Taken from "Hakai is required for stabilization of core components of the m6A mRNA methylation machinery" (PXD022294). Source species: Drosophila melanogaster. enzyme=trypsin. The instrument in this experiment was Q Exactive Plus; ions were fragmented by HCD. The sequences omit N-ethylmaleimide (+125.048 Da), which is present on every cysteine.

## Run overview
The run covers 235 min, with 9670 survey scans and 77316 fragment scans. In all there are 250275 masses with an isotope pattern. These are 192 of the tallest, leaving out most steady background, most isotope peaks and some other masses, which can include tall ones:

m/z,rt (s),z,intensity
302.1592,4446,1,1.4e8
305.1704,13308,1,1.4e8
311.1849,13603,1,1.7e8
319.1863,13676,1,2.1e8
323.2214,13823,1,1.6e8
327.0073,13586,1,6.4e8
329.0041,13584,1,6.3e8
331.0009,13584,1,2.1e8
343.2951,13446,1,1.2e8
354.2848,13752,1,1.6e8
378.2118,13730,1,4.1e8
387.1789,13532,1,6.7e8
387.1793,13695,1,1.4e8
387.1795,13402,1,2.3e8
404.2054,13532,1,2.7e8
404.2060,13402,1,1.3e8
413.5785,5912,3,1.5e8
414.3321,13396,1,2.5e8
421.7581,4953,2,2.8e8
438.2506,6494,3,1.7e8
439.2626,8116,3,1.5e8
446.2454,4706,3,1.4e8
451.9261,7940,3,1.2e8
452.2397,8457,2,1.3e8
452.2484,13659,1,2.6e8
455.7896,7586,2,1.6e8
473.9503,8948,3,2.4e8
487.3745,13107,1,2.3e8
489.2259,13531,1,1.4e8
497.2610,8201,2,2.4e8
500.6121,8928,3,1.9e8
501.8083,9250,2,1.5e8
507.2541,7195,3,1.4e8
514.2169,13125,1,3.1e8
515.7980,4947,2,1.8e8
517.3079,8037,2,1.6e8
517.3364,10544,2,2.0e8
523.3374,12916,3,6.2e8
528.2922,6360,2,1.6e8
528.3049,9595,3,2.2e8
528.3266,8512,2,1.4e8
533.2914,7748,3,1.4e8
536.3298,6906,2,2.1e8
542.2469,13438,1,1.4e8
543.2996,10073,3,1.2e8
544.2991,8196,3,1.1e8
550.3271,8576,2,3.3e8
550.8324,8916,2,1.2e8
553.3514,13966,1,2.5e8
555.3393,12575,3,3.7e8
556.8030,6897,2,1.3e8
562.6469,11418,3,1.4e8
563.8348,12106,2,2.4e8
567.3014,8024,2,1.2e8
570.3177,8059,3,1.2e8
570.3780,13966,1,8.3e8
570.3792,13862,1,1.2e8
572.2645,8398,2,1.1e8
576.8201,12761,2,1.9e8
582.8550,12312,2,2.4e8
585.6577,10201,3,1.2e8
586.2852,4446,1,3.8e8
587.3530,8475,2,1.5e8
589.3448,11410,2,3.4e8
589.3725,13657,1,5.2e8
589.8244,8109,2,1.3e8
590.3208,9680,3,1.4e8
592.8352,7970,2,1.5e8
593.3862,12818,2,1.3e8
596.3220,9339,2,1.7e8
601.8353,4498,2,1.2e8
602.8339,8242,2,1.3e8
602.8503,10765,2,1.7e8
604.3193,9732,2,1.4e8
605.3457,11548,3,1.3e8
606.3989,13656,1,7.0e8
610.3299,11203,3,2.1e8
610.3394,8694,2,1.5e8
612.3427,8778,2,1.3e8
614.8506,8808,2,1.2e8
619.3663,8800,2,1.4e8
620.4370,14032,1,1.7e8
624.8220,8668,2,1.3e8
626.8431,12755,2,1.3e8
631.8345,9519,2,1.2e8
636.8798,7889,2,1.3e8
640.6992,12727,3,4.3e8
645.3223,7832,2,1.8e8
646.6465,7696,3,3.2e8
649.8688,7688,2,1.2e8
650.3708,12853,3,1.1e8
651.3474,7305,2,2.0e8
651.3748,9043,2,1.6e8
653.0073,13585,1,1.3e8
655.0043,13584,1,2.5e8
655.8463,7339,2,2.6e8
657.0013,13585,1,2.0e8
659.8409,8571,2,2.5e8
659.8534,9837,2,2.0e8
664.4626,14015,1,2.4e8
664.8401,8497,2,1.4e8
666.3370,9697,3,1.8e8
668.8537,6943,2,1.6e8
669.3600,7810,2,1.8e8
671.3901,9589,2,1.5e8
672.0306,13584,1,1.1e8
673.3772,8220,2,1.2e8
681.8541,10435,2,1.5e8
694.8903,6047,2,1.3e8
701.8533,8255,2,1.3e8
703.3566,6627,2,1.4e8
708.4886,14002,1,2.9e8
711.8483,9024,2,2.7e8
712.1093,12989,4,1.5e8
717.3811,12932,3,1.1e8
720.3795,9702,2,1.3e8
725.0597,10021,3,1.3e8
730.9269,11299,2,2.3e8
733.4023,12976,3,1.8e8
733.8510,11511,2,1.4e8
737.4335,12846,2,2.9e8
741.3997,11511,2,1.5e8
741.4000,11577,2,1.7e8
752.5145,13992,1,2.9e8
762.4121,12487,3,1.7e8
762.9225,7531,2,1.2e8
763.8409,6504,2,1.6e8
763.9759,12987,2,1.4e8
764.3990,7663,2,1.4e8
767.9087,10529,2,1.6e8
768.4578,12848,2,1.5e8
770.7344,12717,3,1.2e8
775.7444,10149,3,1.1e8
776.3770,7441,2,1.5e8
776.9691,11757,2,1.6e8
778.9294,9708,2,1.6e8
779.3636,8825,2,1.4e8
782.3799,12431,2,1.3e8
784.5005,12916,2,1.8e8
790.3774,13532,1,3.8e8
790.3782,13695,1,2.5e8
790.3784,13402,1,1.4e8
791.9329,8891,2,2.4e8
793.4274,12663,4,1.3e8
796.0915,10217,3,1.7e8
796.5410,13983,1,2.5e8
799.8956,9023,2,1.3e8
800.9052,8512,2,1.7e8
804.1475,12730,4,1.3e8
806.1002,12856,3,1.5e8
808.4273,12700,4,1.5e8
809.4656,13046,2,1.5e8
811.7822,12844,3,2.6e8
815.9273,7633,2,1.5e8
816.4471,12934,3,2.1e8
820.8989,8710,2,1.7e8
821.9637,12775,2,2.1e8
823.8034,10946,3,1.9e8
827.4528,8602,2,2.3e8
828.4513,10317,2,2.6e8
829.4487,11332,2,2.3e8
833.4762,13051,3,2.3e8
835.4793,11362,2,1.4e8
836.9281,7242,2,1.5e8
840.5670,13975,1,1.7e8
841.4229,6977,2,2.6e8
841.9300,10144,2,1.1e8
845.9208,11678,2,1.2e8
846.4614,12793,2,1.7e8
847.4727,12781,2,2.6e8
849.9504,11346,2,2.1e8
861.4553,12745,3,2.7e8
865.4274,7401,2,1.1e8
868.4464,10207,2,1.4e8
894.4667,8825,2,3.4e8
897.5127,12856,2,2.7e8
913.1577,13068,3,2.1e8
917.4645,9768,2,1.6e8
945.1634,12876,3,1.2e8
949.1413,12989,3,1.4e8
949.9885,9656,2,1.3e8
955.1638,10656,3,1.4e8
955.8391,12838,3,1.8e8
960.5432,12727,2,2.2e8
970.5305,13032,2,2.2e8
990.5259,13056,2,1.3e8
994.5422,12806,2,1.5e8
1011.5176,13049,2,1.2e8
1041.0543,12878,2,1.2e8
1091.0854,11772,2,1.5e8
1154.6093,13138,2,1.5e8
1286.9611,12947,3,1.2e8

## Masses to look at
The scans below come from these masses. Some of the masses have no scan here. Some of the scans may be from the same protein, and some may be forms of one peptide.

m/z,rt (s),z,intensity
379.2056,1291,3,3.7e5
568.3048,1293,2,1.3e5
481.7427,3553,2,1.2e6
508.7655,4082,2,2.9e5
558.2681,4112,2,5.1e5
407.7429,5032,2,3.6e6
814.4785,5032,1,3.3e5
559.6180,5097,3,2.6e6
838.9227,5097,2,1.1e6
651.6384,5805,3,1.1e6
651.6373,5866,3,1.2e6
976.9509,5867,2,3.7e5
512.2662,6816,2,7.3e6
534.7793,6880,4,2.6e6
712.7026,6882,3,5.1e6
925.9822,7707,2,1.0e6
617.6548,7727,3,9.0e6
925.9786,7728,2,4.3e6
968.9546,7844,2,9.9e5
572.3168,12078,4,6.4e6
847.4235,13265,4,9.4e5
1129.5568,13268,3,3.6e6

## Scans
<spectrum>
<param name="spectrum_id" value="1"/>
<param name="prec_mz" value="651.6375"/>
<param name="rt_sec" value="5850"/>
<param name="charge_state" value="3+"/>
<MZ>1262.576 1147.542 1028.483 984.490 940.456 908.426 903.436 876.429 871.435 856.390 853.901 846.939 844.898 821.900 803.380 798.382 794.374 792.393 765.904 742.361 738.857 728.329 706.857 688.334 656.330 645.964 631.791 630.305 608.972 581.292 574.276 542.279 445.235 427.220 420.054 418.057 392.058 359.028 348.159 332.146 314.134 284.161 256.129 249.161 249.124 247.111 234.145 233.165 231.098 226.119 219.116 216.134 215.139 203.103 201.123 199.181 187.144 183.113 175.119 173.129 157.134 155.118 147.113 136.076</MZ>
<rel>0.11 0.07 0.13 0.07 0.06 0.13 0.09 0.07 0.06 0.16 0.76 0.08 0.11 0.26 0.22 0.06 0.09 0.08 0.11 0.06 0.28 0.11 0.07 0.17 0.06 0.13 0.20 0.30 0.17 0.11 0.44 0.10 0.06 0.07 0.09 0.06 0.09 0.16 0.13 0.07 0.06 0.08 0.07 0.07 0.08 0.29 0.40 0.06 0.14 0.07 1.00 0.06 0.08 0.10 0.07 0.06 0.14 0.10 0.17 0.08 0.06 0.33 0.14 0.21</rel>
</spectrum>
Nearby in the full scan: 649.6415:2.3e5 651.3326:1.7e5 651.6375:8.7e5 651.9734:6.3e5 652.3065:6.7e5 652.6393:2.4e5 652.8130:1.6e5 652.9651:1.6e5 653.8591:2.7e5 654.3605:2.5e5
Labelled peaks: 147.113 (y1 +K), 234.145 (y2 +S), 581.292 (y5 +FAE), 728.329 (y6 +M[Oxidation]), 856.390 (y7 +Q), 984.490 (y8 +K), 1147.542 (y9 +Y), 574.276 (y9(2+)), 1262.576 (y10 +D), 631.791 (y10(2+)), 688.334 (y11(2+) +I), 738.857 (y12(2+) +T), 803.380 (y13(2+) +E), 853.901 (y14(2+) +T), 903.436 (y15(2+) +V), 247.111 (b2 +M[Oxidation]V), 348.159 (b3 +T), 216.134 (y2-18), 792.393 (y7-64), 542.279 (y9-64(2+)), 656.330 (y11-64(2+)), 706.857 (y12-64(2+)), 794.374 (y13-18(2+)), 821.900 (y14-64(2+)), 844.898 (y14-18(2+)), 871.435 (y15-64(2+)), 183.113 (b2-64), 284.161 (b3-64), 742.361 (b7-64), 219.116 (a2), 630.305 (p-64(3+)), 645.964 (p-17(3+)), 173.129 (internal VT-28), 187.144 (internal TI-28), 201.123 (internal VT), 203.103 (internal TE-28), 215.139 (internal TI), 231.098 (internal TE), 314.134 (internal TET-18), 332.146 (internal TET), 136.076 (Y immonium)
Best candidate: M[Oxidation]VTETIDYKQM[Oxidation]FAESK
Match confidence: confident

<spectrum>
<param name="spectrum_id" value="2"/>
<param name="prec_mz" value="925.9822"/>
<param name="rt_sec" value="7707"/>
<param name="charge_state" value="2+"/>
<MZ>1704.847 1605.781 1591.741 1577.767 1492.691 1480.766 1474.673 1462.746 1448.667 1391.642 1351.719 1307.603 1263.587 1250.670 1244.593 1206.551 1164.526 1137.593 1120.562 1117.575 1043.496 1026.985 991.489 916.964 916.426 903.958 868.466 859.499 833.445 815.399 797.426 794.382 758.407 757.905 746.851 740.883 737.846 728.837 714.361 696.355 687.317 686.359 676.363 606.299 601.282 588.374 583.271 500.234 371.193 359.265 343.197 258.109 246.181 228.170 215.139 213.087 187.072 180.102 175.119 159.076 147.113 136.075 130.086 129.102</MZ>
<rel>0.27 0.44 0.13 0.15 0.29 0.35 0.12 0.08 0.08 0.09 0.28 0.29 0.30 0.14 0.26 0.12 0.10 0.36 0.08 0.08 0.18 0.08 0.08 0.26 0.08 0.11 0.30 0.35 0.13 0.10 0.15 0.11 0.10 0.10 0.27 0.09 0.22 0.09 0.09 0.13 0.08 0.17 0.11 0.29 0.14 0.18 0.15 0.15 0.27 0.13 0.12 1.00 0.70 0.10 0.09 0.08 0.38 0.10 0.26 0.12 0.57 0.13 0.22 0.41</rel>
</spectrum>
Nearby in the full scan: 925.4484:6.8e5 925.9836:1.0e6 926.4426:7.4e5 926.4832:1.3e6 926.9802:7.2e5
Labelled peaks: 147.113 (y1 +K), 246.181 (y2 +V), 359.265 (y3 +I), 588.374 (y5 +QT), 859.499 (y7 +RD), 1137.593 (y9 +YD), 1250.670 (y10 +I), 1351.719 (y11 +T), 676.363 (y11(2+)), 1480.766 (y12 +E), 740.883 (y12(2+)), 797.426 (y13(2+) +I), 868.466 (y15(2+) +AA), 187.072 (b2 +DA), 258.109 (b3 +A), 371.193 (b4 +I), 500.234 (b5 +E), 601.282 (b6 +T), 714.361 (b7 +I), 1263.587 (b11), 1391.642 (b12 +Q), 1492.691 (b13 +T), 746.851 (b13(2+)), 1605.781 (b14 +I), 1704.847 (b15 +V), 129.102 (y1-18), 130.086 (y1-17), 228.170 (y2-18), 1120.562 (y9-17), 1462.746 (y12-18), 583.271 (b6-18), 696.355 (b7-18), 687.317 (b12-18(2+)), 1474.673 (b13-18), 737.846 (b13-18(2+)), 794.382 (b14-18(2+)), 159.076 (a2), 343.197 (a4), 916.964 (p-18(2+)), 215.139 (internal TI), 136.075 (Y immonium)
Best candidate: DAAIETIYDRDQTIVK
Match confidence: confident

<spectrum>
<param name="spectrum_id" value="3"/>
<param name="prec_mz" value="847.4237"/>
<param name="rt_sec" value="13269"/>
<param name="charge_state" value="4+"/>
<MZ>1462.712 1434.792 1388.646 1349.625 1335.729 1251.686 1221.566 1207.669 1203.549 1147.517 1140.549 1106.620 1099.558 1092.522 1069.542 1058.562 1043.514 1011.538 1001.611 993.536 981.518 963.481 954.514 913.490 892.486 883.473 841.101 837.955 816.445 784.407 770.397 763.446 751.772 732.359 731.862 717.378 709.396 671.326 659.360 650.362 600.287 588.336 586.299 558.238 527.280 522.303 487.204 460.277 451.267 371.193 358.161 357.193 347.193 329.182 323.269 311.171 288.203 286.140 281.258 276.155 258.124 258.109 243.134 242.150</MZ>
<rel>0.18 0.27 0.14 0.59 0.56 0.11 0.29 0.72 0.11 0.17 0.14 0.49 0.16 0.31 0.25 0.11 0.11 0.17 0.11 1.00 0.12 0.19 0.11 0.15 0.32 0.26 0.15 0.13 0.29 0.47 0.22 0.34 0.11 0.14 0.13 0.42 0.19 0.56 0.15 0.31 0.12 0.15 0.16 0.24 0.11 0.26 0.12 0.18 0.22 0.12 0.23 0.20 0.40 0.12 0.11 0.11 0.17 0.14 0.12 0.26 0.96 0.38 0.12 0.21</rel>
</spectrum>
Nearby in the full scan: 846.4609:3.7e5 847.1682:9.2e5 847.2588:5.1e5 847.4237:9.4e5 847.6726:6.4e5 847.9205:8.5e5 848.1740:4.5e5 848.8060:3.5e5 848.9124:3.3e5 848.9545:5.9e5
Labelled peaks: 276.155 (y2 +EK), 347.193 (y3 +A), 460.277 (y4 +L), 588.336 (y5 +Q), 717.378 (y6 +E), 816.445 (y7 +V), 963.481 (y8 +M[Oxidation]), 1092.522 (y9 +E), 1221.566 (y10 +E), 1349.625 (y12 +GA), 1462.712 (y13 +L), 731.862 (y13(2+)), 358.161 (b3 +IDE), 600.287 (b5 +LE), 671.326 (b6 +A), 784.407 (b7 +I), 883.473 (b8 +V), 954.514 (b9 +A), 1069.542 (b10 +D), 329.182 (y3-18), 1203.549 (y10-18), 242.150 (internal ALG), 258.109 (internal DAA), 286.140 (internal VAD), 371.193 (internal LQE), 487.204 (internal DELE), 732.359 (y13(2+) 13C)
Best candidate: IDELEAIVADLQEQVDAALGAEEM[Oxidation]VEQLAEK via the M+1 peak
Match confidence: confident

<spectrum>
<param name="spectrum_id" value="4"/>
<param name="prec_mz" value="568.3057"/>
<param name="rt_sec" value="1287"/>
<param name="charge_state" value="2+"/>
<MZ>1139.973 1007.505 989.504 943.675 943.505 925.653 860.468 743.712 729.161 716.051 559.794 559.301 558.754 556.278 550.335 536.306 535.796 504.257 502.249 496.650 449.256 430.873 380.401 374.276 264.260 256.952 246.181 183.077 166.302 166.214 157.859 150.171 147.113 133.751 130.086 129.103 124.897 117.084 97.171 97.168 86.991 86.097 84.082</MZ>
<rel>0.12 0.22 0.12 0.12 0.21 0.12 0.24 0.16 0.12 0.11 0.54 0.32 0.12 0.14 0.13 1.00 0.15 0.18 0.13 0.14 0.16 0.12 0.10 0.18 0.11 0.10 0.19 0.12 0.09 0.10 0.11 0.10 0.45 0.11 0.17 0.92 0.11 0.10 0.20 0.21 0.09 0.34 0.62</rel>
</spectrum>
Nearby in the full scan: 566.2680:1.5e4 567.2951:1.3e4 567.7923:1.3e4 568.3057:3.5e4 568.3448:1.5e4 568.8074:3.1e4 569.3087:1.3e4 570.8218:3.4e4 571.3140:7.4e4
Labelled peaks: 147.113 (y1 +K), 246.181 (y2 +V), 374.276 (y3 +K), 860.468 (y7), 1007.505 (y8 +M[Oxidation]), 504.257 (y8(2+)), 989.504 (b8), 129.103 (y1-18), 130.086 (y1-17), 943.505 (y8-64), 536.306 (p-64(2+)), 559.301 (p-18(2+)), 559.794 (p-17(2+)), 84.082 (K-17 immonium), 86.097 (L/I immonium)
Best candidate: KM[Oxidation]ELEDKVK
Match confidence: confident

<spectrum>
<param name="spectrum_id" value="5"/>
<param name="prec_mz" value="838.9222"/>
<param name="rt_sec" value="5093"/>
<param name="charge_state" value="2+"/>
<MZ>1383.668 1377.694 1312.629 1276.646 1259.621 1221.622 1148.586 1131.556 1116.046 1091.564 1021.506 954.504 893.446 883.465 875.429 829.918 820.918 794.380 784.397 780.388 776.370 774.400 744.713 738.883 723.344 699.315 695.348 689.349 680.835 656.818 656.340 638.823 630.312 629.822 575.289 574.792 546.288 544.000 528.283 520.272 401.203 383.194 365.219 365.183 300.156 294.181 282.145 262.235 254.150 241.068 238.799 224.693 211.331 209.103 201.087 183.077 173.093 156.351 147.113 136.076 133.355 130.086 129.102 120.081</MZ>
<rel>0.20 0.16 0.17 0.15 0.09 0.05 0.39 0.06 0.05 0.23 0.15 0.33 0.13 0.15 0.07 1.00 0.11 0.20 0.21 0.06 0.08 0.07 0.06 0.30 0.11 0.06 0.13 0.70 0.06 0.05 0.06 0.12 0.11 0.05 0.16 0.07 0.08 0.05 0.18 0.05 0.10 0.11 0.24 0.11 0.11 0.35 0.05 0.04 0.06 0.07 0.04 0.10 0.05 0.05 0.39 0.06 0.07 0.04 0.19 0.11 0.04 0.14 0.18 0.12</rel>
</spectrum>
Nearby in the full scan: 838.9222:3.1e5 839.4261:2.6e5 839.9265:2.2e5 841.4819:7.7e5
Labelled peaks: 147.113 (y1 +K), 294.181 (y2 +F), 365.219 (y3 +A), 528.283 (y4 +Y), 656.340 (y5 +Q), 784.397 (y6 +Q), 883.465 (y7 +V), 954.504 (y8 +A), 1091.564 (y9 +H), 546.288 (y9(2+)), 1148.586 (y10 +G), 574.792 (y10(2+)), 1276.646 (y11 +Q), 638.823 (y11(2+)), 1377.694 (y12 +T), 689.349 (y12(2+)), 738.883 (y13(2+) +V), 774.400 (y14(2+) +A), 201.087 (b2 +EA), 300.156 (b3 +V), 401.203 (b4 +T), 723.344 (b7 +QGH), 794.380 (b8 +A), 893.446 (b9 +V), 1021.506 (b10 +Q), 575.289 (b11(2+) +Q), 1312.629 (b12 +Y), 656.818 (b12(2+)), 1383.668 (b13 +A), 129.102 (y1-18), 130.086 (y1-17), 1259.621 (y11-17), 630.312 (y11-17(2+)), 680.835 (y12-17(2+)), 183.077 (b2-18), 282.145 (b3-18), 383.194 (b4-18), 776.370 (b8-18), 1131.556 (b11-18), 173.093 (a2), 695.348 (a7), 829.918 (p-18(2+)), 209.103 (internal HA), 120.081 (F immonium), 136.076 (Y immonium)
Best candidate: EAVTQGHAVQQYAFK
Match confidence: confident

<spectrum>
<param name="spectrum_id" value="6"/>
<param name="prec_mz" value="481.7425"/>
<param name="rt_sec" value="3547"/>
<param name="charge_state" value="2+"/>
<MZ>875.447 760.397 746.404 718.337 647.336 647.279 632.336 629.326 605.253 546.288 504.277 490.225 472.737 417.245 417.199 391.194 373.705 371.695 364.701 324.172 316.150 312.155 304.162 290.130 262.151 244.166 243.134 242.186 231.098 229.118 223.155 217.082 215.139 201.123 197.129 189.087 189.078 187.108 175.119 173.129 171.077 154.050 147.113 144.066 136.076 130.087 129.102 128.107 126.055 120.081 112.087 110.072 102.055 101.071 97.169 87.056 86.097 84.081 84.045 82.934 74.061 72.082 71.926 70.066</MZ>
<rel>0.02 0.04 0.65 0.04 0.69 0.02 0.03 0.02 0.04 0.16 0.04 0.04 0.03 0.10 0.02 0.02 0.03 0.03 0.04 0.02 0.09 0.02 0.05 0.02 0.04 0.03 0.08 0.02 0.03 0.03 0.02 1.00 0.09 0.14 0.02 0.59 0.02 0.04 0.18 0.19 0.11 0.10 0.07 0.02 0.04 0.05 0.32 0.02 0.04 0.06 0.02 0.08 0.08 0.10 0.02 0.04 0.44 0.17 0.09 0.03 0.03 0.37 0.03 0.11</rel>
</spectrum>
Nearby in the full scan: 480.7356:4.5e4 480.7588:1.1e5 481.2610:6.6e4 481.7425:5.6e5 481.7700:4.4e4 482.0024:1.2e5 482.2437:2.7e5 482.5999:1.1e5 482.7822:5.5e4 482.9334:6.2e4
Labelled peaks: 175.119 (y1 +R), 304.162 (y2 +E), 417.245 (y3 +L), 546.288 (y4 +E), 647.336 (y5 +T), 324.172 (y5(2+)), 746.404 (y6 +V), 373.705 (y6(2+)), 875.447 (y7 +E), 217.082 (b2 +SE), 316.150 (b3 +V), 417.199 (b4 +T), 629.326 (y5-18), 364.701 (y6-18(2+)), 189.087 (a2), 472.737 (p-18(2+)), 173.129 (internal VT-28), 201.123 (internal VT), 215.139 (internal EL-28), 229.118 (internal EV), 231.098 (internal TE), 243.134 (internal EL), 72.082 (V immonium), 74.061 (T immonium), 84.045 (E-18 immonium), 86.097 (L/I immonium), 102.055 (E immonium), 112.087 (R-17 immonium)
Best candidate: SEVTELER
Match confidence: confident

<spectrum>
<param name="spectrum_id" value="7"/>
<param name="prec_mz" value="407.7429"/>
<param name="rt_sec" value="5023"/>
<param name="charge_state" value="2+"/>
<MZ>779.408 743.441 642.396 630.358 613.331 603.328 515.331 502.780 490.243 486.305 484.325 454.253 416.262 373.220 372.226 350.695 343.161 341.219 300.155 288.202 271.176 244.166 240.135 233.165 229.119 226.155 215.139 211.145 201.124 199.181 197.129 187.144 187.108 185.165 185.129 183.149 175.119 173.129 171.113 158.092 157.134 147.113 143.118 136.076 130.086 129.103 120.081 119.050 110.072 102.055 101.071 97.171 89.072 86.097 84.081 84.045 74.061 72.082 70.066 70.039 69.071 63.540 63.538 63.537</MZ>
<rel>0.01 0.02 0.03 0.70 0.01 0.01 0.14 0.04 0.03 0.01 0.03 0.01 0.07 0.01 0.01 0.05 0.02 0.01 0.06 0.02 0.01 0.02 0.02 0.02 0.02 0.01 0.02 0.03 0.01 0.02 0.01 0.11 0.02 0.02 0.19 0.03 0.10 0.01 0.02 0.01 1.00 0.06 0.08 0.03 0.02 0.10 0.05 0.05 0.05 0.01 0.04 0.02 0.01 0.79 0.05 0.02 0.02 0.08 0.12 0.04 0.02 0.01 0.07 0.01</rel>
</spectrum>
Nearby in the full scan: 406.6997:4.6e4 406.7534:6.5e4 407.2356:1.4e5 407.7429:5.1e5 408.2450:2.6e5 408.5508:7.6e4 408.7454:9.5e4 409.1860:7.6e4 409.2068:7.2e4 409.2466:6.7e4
Labelled peaks: 175.119 (y1 +R), 288.202 (y2 +L), 416.262 (y3 +Q), 515.331 (y4 +V), 630.358 (y5 +D), 743.441 (y6 +I), 372.226 (y6(2+)), 185.129 (b2 +AI), 300.155 (b3 +D), 158.092 (y1-17), 271.176 (y2-17), 613.331 (y5-17), 157.134 (a2), 201.124 (internal ID-28), 229.119 (internal ID), 341.219 (internal VQL), 343.161 (internal DVQ), 72.082 (V immonium), 84.045 (Q-17 immonium), 86.097 (L/I immonium), 101.071 (Q immonium)
Best candidate: AIDVQLR
Match confidence: confident

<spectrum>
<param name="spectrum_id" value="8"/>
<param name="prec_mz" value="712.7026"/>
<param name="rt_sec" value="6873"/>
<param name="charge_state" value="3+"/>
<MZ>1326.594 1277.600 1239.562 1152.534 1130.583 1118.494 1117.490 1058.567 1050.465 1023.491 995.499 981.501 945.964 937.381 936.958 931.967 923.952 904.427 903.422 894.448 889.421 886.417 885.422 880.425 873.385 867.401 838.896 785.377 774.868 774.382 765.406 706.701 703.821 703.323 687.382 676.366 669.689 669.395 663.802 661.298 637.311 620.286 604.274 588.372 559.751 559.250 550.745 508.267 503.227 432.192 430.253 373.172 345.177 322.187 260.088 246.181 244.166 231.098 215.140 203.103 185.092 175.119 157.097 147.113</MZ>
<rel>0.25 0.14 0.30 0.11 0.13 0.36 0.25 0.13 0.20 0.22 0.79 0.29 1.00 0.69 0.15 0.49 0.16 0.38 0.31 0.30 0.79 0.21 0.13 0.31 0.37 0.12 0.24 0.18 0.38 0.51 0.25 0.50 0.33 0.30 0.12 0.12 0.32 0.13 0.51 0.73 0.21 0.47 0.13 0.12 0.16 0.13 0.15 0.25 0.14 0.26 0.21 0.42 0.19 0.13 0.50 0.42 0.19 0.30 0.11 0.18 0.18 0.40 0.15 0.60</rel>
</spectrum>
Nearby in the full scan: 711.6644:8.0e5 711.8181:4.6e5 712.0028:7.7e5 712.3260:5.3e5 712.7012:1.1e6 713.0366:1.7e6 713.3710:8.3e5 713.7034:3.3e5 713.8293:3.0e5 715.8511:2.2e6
Compared with scan 2, this peptide measures about 285.14 Da heavier. Shared peaks include that scan's y1, y2, y5 and y11(2+). Moved by the same mass, divided by the ion's charge: that scan's b5 to 785.377 (b7 here), b13(2+) to 889.421 (b15(2+) here).
Labelled peaks: 147.113 (y1 +K), 246.181 (y2 +V), 588.372 (y5 +QTI), 430.253 (y7(2+) +RD), 676.366 (y11(2+)), 669.689 (y17(3+)), 785.377 (b7), 1277.600 (b11), 774.868 (b13(2+) +RD), 838.896 (b14(2+) +Q), 889.421 (b15(2+) +T), 945.964 (b16(2+) +I), 995.499 (b17(2+) +V), 981.501 (b9-18), 936.958 (b16-18(2+)), 706.701 (p-18(3+))
Best candidate: ERDAAIETIYDRDQTIVK
Match confidence: fairly confident
Probable co-eluting peptide: TEVQHYSGTNIELGTACGK, charge 3, m/z 711.67; its peaks: 231.098 (b2), 432.192 (y3), 503.227 (y4), 604.274 (y5), 661.298 (y6), 774.382 (y7), 903.422 (y8), 1117.490 (b10)

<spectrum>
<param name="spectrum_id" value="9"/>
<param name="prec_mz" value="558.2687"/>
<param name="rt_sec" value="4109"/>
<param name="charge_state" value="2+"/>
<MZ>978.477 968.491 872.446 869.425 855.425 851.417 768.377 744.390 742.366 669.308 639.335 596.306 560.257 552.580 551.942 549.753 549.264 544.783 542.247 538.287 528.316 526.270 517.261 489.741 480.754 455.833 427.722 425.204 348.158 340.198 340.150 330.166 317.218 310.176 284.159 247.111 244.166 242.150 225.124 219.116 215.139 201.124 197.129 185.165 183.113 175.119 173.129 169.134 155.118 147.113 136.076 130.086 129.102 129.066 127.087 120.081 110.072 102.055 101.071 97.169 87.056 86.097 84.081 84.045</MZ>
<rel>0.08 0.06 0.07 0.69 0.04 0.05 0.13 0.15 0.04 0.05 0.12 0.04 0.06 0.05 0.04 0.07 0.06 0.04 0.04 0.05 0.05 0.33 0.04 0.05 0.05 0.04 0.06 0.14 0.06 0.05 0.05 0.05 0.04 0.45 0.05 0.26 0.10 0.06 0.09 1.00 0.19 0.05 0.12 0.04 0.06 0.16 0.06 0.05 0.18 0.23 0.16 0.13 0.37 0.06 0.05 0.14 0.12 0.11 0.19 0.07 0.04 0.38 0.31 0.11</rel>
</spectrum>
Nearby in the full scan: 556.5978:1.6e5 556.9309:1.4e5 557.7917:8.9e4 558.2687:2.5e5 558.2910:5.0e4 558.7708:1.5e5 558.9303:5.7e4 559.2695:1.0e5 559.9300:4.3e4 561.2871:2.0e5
Against scan 1, this peptide measures about 837.37 Da lighter. The peaks in common include scan 1's b2, b3 and y1. Moved by the same mass: that scan's y9 to 310.176 (y2 here), y10 to 425.204 (y3 here).
Labelled peaks: 147.113 (y1 +K), 310.176 (y2 +Y), 425.204 (y3 +D), 538.287 (y4 +I), 639.335 (y5 +T), 768.377 (y6 +E), 869.425 (y7 +T), 968.491 (y8 +V), 247.111 (b2 +M[Oxidation]V), 348.158 (b3 +T), 129.102 (y1-18), 130.086 (y1-17), 851.417 (y7-18), 183.113 (b2-64), 284.159 (b3-64), 742.366 (b7-64), 219.116 (a2), 526.270 (p-64(2+)), 549.264 (p-18(2+)), 549.753 (p-17(2+)), 173.129 (internal VT-28), 197.129 (internal TI-18), 201.124 (internal VT), 215.139 (internal TI), 330.166 (internal VTE), 84.045 (E-18 immonium), 84.081 (K-17 immonium), 86.097 (L/I immonium), 102.055 (E immonium), 136.076 (Y immonium)
Best candidate: M[Oxidation]VTETIDYK
Match confidence: confident

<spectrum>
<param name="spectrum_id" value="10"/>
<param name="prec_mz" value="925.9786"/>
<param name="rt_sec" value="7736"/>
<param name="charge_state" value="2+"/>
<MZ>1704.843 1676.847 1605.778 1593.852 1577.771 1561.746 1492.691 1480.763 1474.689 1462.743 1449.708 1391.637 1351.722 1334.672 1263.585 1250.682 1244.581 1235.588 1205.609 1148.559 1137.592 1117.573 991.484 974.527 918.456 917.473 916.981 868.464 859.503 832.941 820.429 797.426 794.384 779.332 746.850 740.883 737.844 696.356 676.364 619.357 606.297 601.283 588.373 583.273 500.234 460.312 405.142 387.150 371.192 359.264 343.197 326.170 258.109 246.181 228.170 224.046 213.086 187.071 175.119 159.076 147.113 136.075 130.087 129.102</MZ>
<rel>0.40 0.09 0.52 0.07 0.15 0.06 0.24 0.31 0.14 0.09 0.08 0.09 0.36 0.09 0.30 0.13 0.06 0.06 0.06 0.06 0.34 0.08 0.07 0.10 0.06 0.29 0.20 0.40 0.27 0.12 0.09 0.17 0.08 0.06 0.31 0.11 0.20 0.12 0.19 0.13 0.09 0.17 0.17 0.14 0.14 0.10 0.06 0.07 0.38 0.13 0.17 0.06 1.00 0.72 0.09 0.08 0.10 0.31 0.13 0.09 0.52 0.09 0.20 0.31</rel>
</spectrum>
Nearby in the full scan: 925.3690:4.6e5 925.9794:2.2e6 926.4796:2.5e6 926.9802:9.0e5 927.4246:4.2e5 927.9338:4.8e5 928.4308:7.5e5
The same precursor as scan 2 and at about the same time. Shared peaks include scan 2's y9, y10, y11, y11(2+), y12, y12(2+), y13(2+) and y15(2+).
Labelled peaks: 147.113 (y1 +K), 246.181 (y2 +V), 359.264 (y3 +I), 460.312 (y4 +T), 588.373 (y5 +Q), 859.503 (y7 +RD), 974.527 (y8 +D), 1137.592 (y9 +Y), 1250.682 (y10 +I), 1351.722 (y11 +T), 676.364 (y11(2+)), 1480.763 (y12 +E), 740.883 (y12(2+)), 1593.852 (y13 +I), 797.426 (y13(2+)), 832.941 (y14(2+) +A), 868.464 (y15(2+) +A), 187.071 (b2 +DA), 258.109 (b3 +A), 371.192 (b4 +I), 500.234 (b5 +E), 601.283 (b6 +T), 1148.559 (b10), 1263.585 (b11 +D), 1391.637 (b12 +Q), 1492.691 (b13 +T), 746.850 (b13(2+)), 1605.778 (b14 +I), 1704.843 (b15 +V), 129.102 (y1-18), 130.087 (y1-17), 228.170 (y2-18), 1462.743 (y12-18), 583.273 (b6-18), 696.356 (b7-18), 1474.689 (b13-18), 737.844 (b13-18(2+)), 794.384 (b14-18(2+)), 159.076 (a2), 343.197 (a4), 1235.588 (a11), 1577.771 (a14), 1676.847 (a15), 916.981 (p-18(2+)), 917.473 (p-17(2+)), 136.075 (Y immonium)
Best candidate: DAAIETIYDRDQTIVK
Match confidence: confident

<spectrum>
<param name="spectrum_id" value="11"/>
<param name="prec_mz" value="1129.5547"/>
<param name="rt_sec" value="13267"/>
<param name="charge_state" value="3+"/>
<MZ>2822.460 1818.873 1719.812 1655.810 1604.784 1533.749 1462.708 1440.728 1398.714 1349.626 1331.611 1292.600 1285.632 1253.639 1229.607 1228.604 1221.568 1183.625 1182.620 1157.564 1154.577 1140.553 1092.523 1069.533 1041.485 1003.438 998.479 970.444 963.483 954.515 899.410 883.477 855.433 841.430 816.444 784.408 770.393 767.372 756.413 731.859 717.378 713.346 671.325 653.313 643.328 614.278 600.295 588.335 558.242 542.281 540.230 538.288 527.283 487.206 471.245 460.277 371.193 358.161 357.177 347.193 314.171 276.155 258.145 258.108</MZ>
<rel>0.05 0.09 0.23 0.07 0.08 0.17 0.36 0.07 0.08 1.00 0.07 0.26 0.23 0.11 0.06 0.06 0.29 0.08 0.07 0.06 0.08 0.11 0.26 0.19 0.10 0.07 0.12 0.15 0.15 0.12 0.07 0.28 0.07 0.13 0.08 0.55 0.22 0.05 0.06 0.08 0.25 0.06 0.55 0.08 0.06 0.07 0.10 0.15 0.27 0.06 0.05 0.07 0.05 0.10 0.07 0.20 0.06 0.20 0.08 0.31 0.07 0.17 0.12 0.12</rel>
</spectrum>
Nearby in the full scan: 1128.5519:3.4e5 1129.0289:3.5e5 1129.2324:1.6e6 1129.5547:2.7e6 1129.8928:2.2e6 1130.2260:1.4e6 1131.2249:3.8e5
Labelled peaks: 276.155 (y2 +EK), 347.193 (y3 +A), 460.277 (y4 +L), 588.335 (y5 +Q), 717.378 (y6 +E), 816.444 (y7 +V), 963.483 (y8 +M[Oxidation]), 1092.523 (y9 +E), 1221.568 (y10 +E), 1292.600 (y11 +A), 1349.626 (y12 +G), 1462.708 (y13 +L), 731.859 (y13(2+)), 1533.749 (y14 +A), 767.372 (y14(2+)), 1604.784 (y15 +A), 1719.812 (y16 +D), 1818.873 (y17 +V), 358.161 (b3 +IDE), 471.245 (b4 +L), 671.325 (b6 +EA), 784.408 (b7 +I), 883.477 (b8 +V), 954.515 (b9 +A), 1069.533 (b10 +D), 1182.620 (b11 +L), 258.145 (y2-18), 1157.564 (y10-64), 1228.604 (y11-64), 1285.632 (y12-64), 1331.611 (y12-18), 1398.714 (y13-64), 1655.810 (y16-64), 653.313 (b6-18), 643.328 (a6), 756.413 (a7), 258.108 (internal QE), 314.171 (internal LEA), 357.177 (internal DLQ), 371.193 (internal LQE), 487.206 (internal DELE), 1183.625 (b11 13C), 1229.607 (y11-64 13C)
Best candidate: IDELEAIVADLQEQVDAALGAEEM[Oxidation]VEQLAEK via the M+1 peak
Match confidence: leaning
Close rivals: IDELEAIVADLQ[Deamidated]EQVDAALGAEEM[Oxidation]VEQLAEK, doubtful; IDELEAIVADLQEQ[Deamidated]VDAALGAEEM[Oxidation]VEQLAEK, doubtful

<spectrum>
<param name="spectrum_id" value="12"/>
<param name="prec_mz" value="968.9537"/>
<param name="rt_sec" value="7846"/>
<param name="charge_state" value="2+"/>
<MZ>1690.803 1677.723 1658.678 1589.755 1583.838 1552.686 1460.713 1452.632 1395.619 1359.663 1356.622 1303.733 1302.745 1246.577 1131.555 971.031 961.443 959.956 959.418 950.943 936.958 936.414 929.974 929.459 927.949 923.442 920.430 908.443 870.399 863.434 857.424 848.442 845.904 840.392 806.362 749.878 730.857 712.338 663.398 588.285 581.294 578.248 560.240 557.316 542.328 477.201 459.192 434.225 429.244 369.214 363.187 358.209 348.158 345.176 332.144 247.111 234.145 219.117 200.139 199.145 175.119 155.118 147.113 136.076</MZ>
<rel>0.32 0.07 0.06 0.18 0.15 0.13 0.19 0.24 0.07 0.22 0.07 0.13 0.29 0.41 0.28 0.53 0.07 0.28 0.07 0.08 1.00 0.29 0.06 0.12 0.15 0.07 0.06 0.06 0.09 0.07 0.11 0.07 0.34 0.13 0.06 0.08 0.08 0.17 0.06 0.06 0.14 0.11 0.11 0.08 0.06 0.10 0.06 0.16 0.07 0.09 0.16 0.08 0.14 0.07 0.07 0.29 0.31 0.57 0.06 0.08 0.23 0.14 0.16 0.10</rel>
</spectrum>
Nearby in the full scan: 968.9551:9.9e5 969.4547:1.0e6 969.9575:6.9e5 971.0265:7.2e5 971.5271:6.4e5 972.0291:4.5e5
Relative to scan 1, this peptide measures about 16.00 Da lighter. The peaks in common include that scan's b2, b3, y1, y2 and y5. Moved by the same mass, divided by the ion's charge: that scan's y6 to 712.338, y7 to 840.392, y9 to 1131.555, y10 to 1246.577, y12(2+) to 730.857.
Labelled peaks: 147.113 (y1 +K), 234.145 (y2 +S), 363.187 (y3 +E), 434.225 (y4 +A), 581.294 (y5 +F), 712.338 (y6 +M), 840.392 (y7 +Q), 1131.555 (y9 +YK), 1246.577 (y10 +D), 1359.663 (y11 +I), 1460.713 (y12 +T), 730.857 (y12(2+)), 1589.755 (y13 +E), 1690.803 (y14 +T), 845.904 (y14(2+)), 247.111 (b2 +M[Oxidation]V), 348.158 (b3 +T), 477.201 (b4 +E), 578.248 (b5 +T), 806.362 (b7 +ID), 1356.622 (b11), 345.176 (y3-18), 459.192 (b4-18), 560.240 (b5-18), 219.117 (a2), 936.958 (p-64(2+)), 959.956 (p-18(2+)), 332.144 (internal TET), 136.076 (Y immonium)
Best candidate: M[Oxidation]VTETIDYKQMFAESK
Match confidence: confident

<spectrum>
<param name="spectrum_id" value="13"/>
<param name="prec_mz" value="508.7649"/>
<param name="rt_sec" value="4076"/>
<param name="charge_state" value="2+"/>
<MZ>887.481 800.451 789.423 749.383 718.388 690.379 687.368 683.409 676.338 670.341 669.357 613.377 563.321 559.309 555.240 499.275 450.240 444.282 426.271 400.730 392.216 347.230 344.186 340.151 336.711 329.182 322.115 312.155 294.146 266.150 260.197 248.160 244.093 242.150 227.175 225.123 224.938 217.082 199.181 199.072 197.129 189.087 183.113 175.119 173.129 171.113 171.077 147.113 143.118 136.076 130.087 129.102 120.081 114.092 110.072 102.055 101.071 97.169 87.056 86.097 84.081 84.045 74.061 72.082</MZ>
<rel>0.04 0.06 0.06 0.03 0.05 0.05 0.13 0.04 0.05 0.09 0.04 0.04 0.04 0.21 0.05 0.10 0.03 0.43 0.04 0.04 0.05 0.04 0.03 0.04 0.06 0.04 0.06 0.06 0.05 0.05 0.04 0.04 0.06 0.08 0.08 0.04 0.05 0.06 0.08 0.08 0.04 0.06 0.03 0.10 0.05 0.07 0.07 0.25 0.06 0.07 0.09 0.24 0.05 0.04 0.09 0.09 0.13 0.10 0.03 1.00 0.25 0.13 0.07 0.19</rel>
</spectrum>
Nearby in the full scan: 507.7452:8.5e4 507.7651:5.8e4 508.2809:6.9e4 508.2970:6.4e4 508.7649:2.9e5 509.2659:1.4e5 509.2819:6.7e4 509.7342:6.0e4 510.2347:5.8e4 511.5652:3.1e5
Labelled peaks: 147.113 (y1 +K), 260.197 (y2 +L), 347.230 (y3 +S), 444.282 (y4 +P), 559.309 (y5 +D), 687.368 (y6 +Q), 344.186 (y6(2+)), 800.451 (y7 +L), 400.730 (y7(2+)), 887.481 (y8 +S), 217.082 (b2 +ES), 129.102 (y1-18), 130.087 (y1-17), 426.271 (y4-18), 669.357 (y6-18), 670.341 (y6-17), 392.216 (y7-17(2+)), 199.072 (b2-18), 312.155 (b3-18), 555.240 (b5-18), 102.055 (a1), 189.087 (a2), 242.150 (internal LQ), 244.093 (internal QD), 329.182 (internal SLQ), 84.045 (E-18 immonium), 84.081 (K-17 immonium), 86.097 (L/I immonium), 101.071 (Q immonium)
Best candidate: ESLQDPSLK
Match confidence: confident

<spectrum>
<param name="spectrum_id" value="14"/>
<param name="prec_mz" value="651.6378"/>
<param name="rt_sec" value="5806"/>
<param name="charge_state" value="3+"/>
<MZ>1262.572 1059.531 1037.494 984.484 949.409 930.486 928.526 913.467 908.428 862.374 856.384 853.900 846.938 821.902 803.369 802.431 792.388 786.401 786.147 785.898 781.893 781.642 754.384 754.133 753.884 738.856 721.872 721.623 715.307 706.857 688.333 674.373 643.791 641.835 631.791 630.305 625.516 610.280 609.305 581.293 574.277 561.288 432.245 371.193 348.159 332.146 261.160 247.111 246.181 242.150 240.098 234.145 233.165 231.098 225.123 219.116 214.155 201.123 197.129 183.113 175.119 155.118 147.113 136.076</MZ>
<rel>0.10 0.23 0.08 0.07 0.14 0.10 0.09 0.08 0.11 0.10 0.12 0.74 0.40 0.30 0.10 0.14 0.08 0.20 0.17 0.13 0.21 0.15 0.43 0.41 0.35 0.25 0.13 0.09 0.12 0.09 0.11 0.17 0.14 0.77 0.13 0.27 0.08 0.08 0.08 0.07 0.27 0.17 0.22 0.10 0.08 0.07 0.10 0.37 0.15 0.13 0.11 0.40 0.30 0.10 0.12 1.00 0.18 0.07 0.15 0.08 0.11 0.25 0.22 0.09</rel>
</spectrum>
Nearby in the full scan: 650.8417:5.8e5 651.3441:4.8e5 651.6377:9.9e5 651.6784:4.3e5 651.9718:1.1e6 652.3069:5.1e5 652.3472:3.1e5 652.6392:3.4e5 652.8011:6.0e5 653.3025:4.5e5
The same precursor as scan 1. Recurring here: scan 1's y7, y8, y9(2+), y10, y10(2+), y11(2+), y12(2+) and y14(2+).
Labelled peaks: 147.113 (y1 +K), 234.145 (y2 +S), 581.293 (y5 +FAE), 856.384 (y7 +QM[Oxidation]), 984.484 (y8 +K), 574.277 (y9(2+) +Y), 1262.572 (y10 +D), 631.791 (y10(2+)), 688.333 (y11(2+) +I), 738.856 (y12(2+) +T), 853.900 (y14(2+) +TE), 247.111 (b2 +M[Oxidation]V), 348.159 (b3 +T), 792.388 (y7-64), 706.857 (y12-64(2+)), 821.902 (y14-64(2+)), 183.113 (b2-64), 219.116 (a2), 630.305 (p-64(3+)), 332.146 (internal TET), 136.076 (Y immonium)
Best candidate: M[Oxidation]VTETIDYKQM[Oxidation]FAESK
Match confidence: confident

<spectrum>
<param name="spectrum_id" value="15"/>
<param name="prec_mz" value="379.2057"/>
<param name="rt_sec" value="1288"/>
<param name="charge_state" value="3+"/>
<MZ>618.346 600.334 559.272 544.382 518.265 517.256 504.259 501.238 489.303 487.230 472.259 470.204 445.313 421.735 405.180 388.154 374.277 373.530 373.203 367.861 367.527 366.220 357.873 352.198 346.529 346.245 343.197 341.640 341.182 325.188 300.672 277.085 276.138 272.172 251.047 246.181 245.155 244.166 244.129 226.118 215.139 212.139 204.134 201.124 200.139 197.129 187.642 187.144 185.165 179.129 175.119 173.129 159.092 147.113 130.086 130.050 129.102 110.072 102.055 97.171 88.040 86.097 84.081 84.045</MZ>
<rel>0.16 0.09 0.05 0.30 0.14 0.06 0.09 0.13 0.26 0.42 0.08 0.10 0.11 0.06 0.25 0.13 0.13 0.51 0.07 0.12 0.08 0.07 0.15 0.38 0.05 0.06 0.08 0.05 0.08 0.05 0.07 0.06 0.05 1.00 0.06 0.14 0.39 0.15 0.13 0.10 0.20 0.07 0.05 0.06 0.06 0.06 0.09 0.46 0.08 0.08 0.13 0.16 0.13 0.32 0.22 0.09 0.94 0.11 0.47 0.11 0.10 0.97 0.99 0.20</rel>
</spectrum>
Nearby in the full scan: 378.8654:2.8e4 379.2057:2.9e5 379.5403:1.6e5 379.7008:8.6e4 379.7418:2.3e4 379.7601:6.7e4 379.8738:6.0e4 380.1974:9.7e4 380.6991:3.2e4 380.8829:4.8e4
The same neutral mass as scan 4, in a different charge state and at about the same time. The peaks in common include that scan's y1, y2, y3 and y8(2+).
Labelled peaks: 147.113 (y1 +K), 246.181 (y2 +V), 374.277 (y3 +K), 187.642 (y3(2+)), 489.303 (y4 +D), 245.155 (y4(2+)), 618.346 (y5 +E), 366.220 (y6(2+) +L), 504.259 (y8(2+) +M[Oxidation]E), 276.138 (b2 +KM[Oxidation]), 405.180 (b3 +E), 518.265 (b4 +L), 129.102 (y1-18), 130.086 (y1-17), 179.129 (y3-17(2+)), 600.334 (y5-18), 300.672 (y5-18(2+)), 421.735 (y7-18(2+)), 472.259 (y8-64(2+)), 212.139 (b2-64), 341.182 (b3-64), 388.154 (b3-17), 501.238 (b4-17), 357.873 (p-64(3+)), 373.203 (p-18(3+)), 373.530 (p-17(3+)), 343.197 (internal DKV), 84.045 (E-18 immonium), 84.081 (K-17 immonium), 86.097 (L/I immonium), 88.040 (D immonium), 102.055 (E immonium)
Best candidate: KM[Oxidation]ELEDKVK
Match confidence: confident

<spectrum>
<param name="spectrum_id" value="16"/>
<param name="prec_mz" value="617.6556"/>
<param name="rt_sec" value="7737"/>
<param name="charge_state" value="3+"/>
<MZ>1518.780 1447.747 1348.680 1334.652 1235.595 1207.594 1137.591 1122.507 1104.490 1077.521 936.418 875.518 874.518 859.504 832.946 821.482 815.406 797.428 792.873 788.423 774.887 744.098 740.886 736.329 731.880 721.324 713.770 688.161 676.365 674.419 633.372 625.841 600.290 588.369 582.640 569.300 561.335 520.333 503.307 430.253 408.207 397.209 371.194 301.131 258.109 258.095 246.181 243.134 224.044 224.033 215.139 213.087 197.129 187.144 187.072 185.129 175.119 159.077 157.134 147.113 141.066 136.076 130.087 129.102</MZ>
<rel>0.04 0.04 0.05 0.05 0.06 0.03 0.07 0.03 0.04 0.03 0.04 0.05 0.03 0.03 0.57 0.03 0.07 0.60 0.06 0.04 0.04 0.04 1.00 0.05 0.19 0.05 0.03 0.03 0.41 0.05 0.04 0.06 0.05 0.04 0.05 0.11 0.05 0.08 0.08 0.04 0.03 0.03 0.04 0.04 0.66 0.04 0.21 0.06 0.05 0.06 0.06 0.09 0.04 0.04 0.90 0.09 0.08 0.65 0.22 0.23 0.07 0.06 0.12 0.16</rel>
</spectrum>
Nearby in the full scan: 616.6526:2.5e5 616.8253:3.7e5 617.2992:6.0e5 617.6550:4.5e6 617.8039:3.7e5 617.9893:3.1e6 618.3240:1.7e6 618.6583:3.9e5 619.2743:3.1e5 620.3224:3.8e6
Same neutral mass as scan 10, at another charge and at about the same time. Recurring here: that scan's y2, y5, y7, y9, y11(2+), y12(2+), y13(2+) and y14(2+).
Labelled peaks: 147.113 (y1 +K), 246.181 (y2 +V), 588.369 (y5 +QTI), 859.504 (y7 +RD), 430.253 (y7(2+)), 1137.591 (y9 +YD), 569.300 (y9(2+)), 625.841 (y10(2+) +I), 676.365 (y11(2+) +T), 740.886 (y12(2+) +E), 797.428 (y13(2+) +I), 832.946 (y14(2+) +A), 187.072 (b2 +DA), 258.109 (b3 +A), 371.194 (b4 +I), 129.102 (y1-18), 130.087 (y1-17), 731.880 (y12-18(2+)), 788.423 (y13-18(2+)), 159.077 (a2), 157.134 (internal AI-28), 185.129 (internal AI), 187.144 (internal TI-28), 197.129 (internal TI-18), 215.139 (internal TI), 243.134 (internal IE), 136.076 (Y immonium)
Best candidate: DAAIETIYDRDQTIVK
Match confidence: confident

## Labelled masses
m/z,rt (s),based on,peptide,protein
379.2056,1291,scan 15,KM[Oxidation]ELEDKVK,DCTN1-p150
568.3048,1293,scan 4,KM[Oxidation]ELEDKVK,DCTN1-p150
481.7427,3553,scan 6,SEVTELER,DCTN1-p150
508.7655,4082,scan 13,ESLQDPSLK,DCTN1-p150
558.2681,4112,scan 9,M[Oxidation]VTETIDYK,DCTN1-p150
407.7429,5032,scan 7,AIDVQLR,DCTN1-p150
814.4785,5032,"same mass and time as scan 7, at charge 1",AIDVQLR,DCTN1-p150
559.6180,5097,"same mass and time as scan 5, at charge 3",EAVTQGHAVQQYAFK,DCTN1-p150
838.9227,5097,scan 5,EAVTQGHAVQQYAFK,DCTN1-p150
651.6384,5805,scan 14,M[Oxidation]VTETIDYKQM[Oxidation]FAESK,DCTN1-p150
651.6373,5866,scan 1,M[Oxidation]VTETIDYKQM[Oxidation]FAESK,DCTN1-p150
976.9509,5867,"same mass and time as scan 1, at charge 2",M[Oxidation]VTETIDYKQM[Oxidation]FAESK,DCTN1-p150
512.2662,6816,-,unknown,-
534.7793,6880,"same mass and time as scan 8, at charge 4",ERDAAIETIYDRDQTIVK,DCTN1-p150
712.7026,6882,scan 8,ERDAAIETIYDRDQTIVK,DCTN1-p150
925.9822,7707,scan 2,DAAIETIYDRDQTIVK,DCTN1-p150
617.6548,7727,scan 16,DAAIETIYDRDQTIVK,DCTN1-p150
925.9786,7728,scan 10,DAAIETIYDRDQTIVK,DCTN1-p150
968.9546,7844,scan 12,M[Oxidation]VTETIDYKQMFAESK,DCTN1-p150
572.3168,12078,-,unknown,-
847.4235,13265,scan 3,IDELEAIVADLQEQVDAALGAEEM[Oxidation]VEQLAEK via the M+1 peak,DCTN1-p150
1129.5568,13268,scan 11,IDELEAIVADLQEQVDAALGAEEM[Oxidation]VEQLAEK via the M+1 peak (uncertain),DCTN1-p150

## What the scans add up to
- Scans 1, 2, 3, 4, 5, 6, 7, 8, 9, 10, 11, 12, 13, 14, 15 and 16: 10 peptides of Dynactin subunit 1 (DCTN1-p150, P13496). These scans cover residues 423-430, 439-478, 525-542, 567-591, 596-602 and 667-681 of its 1265 residues.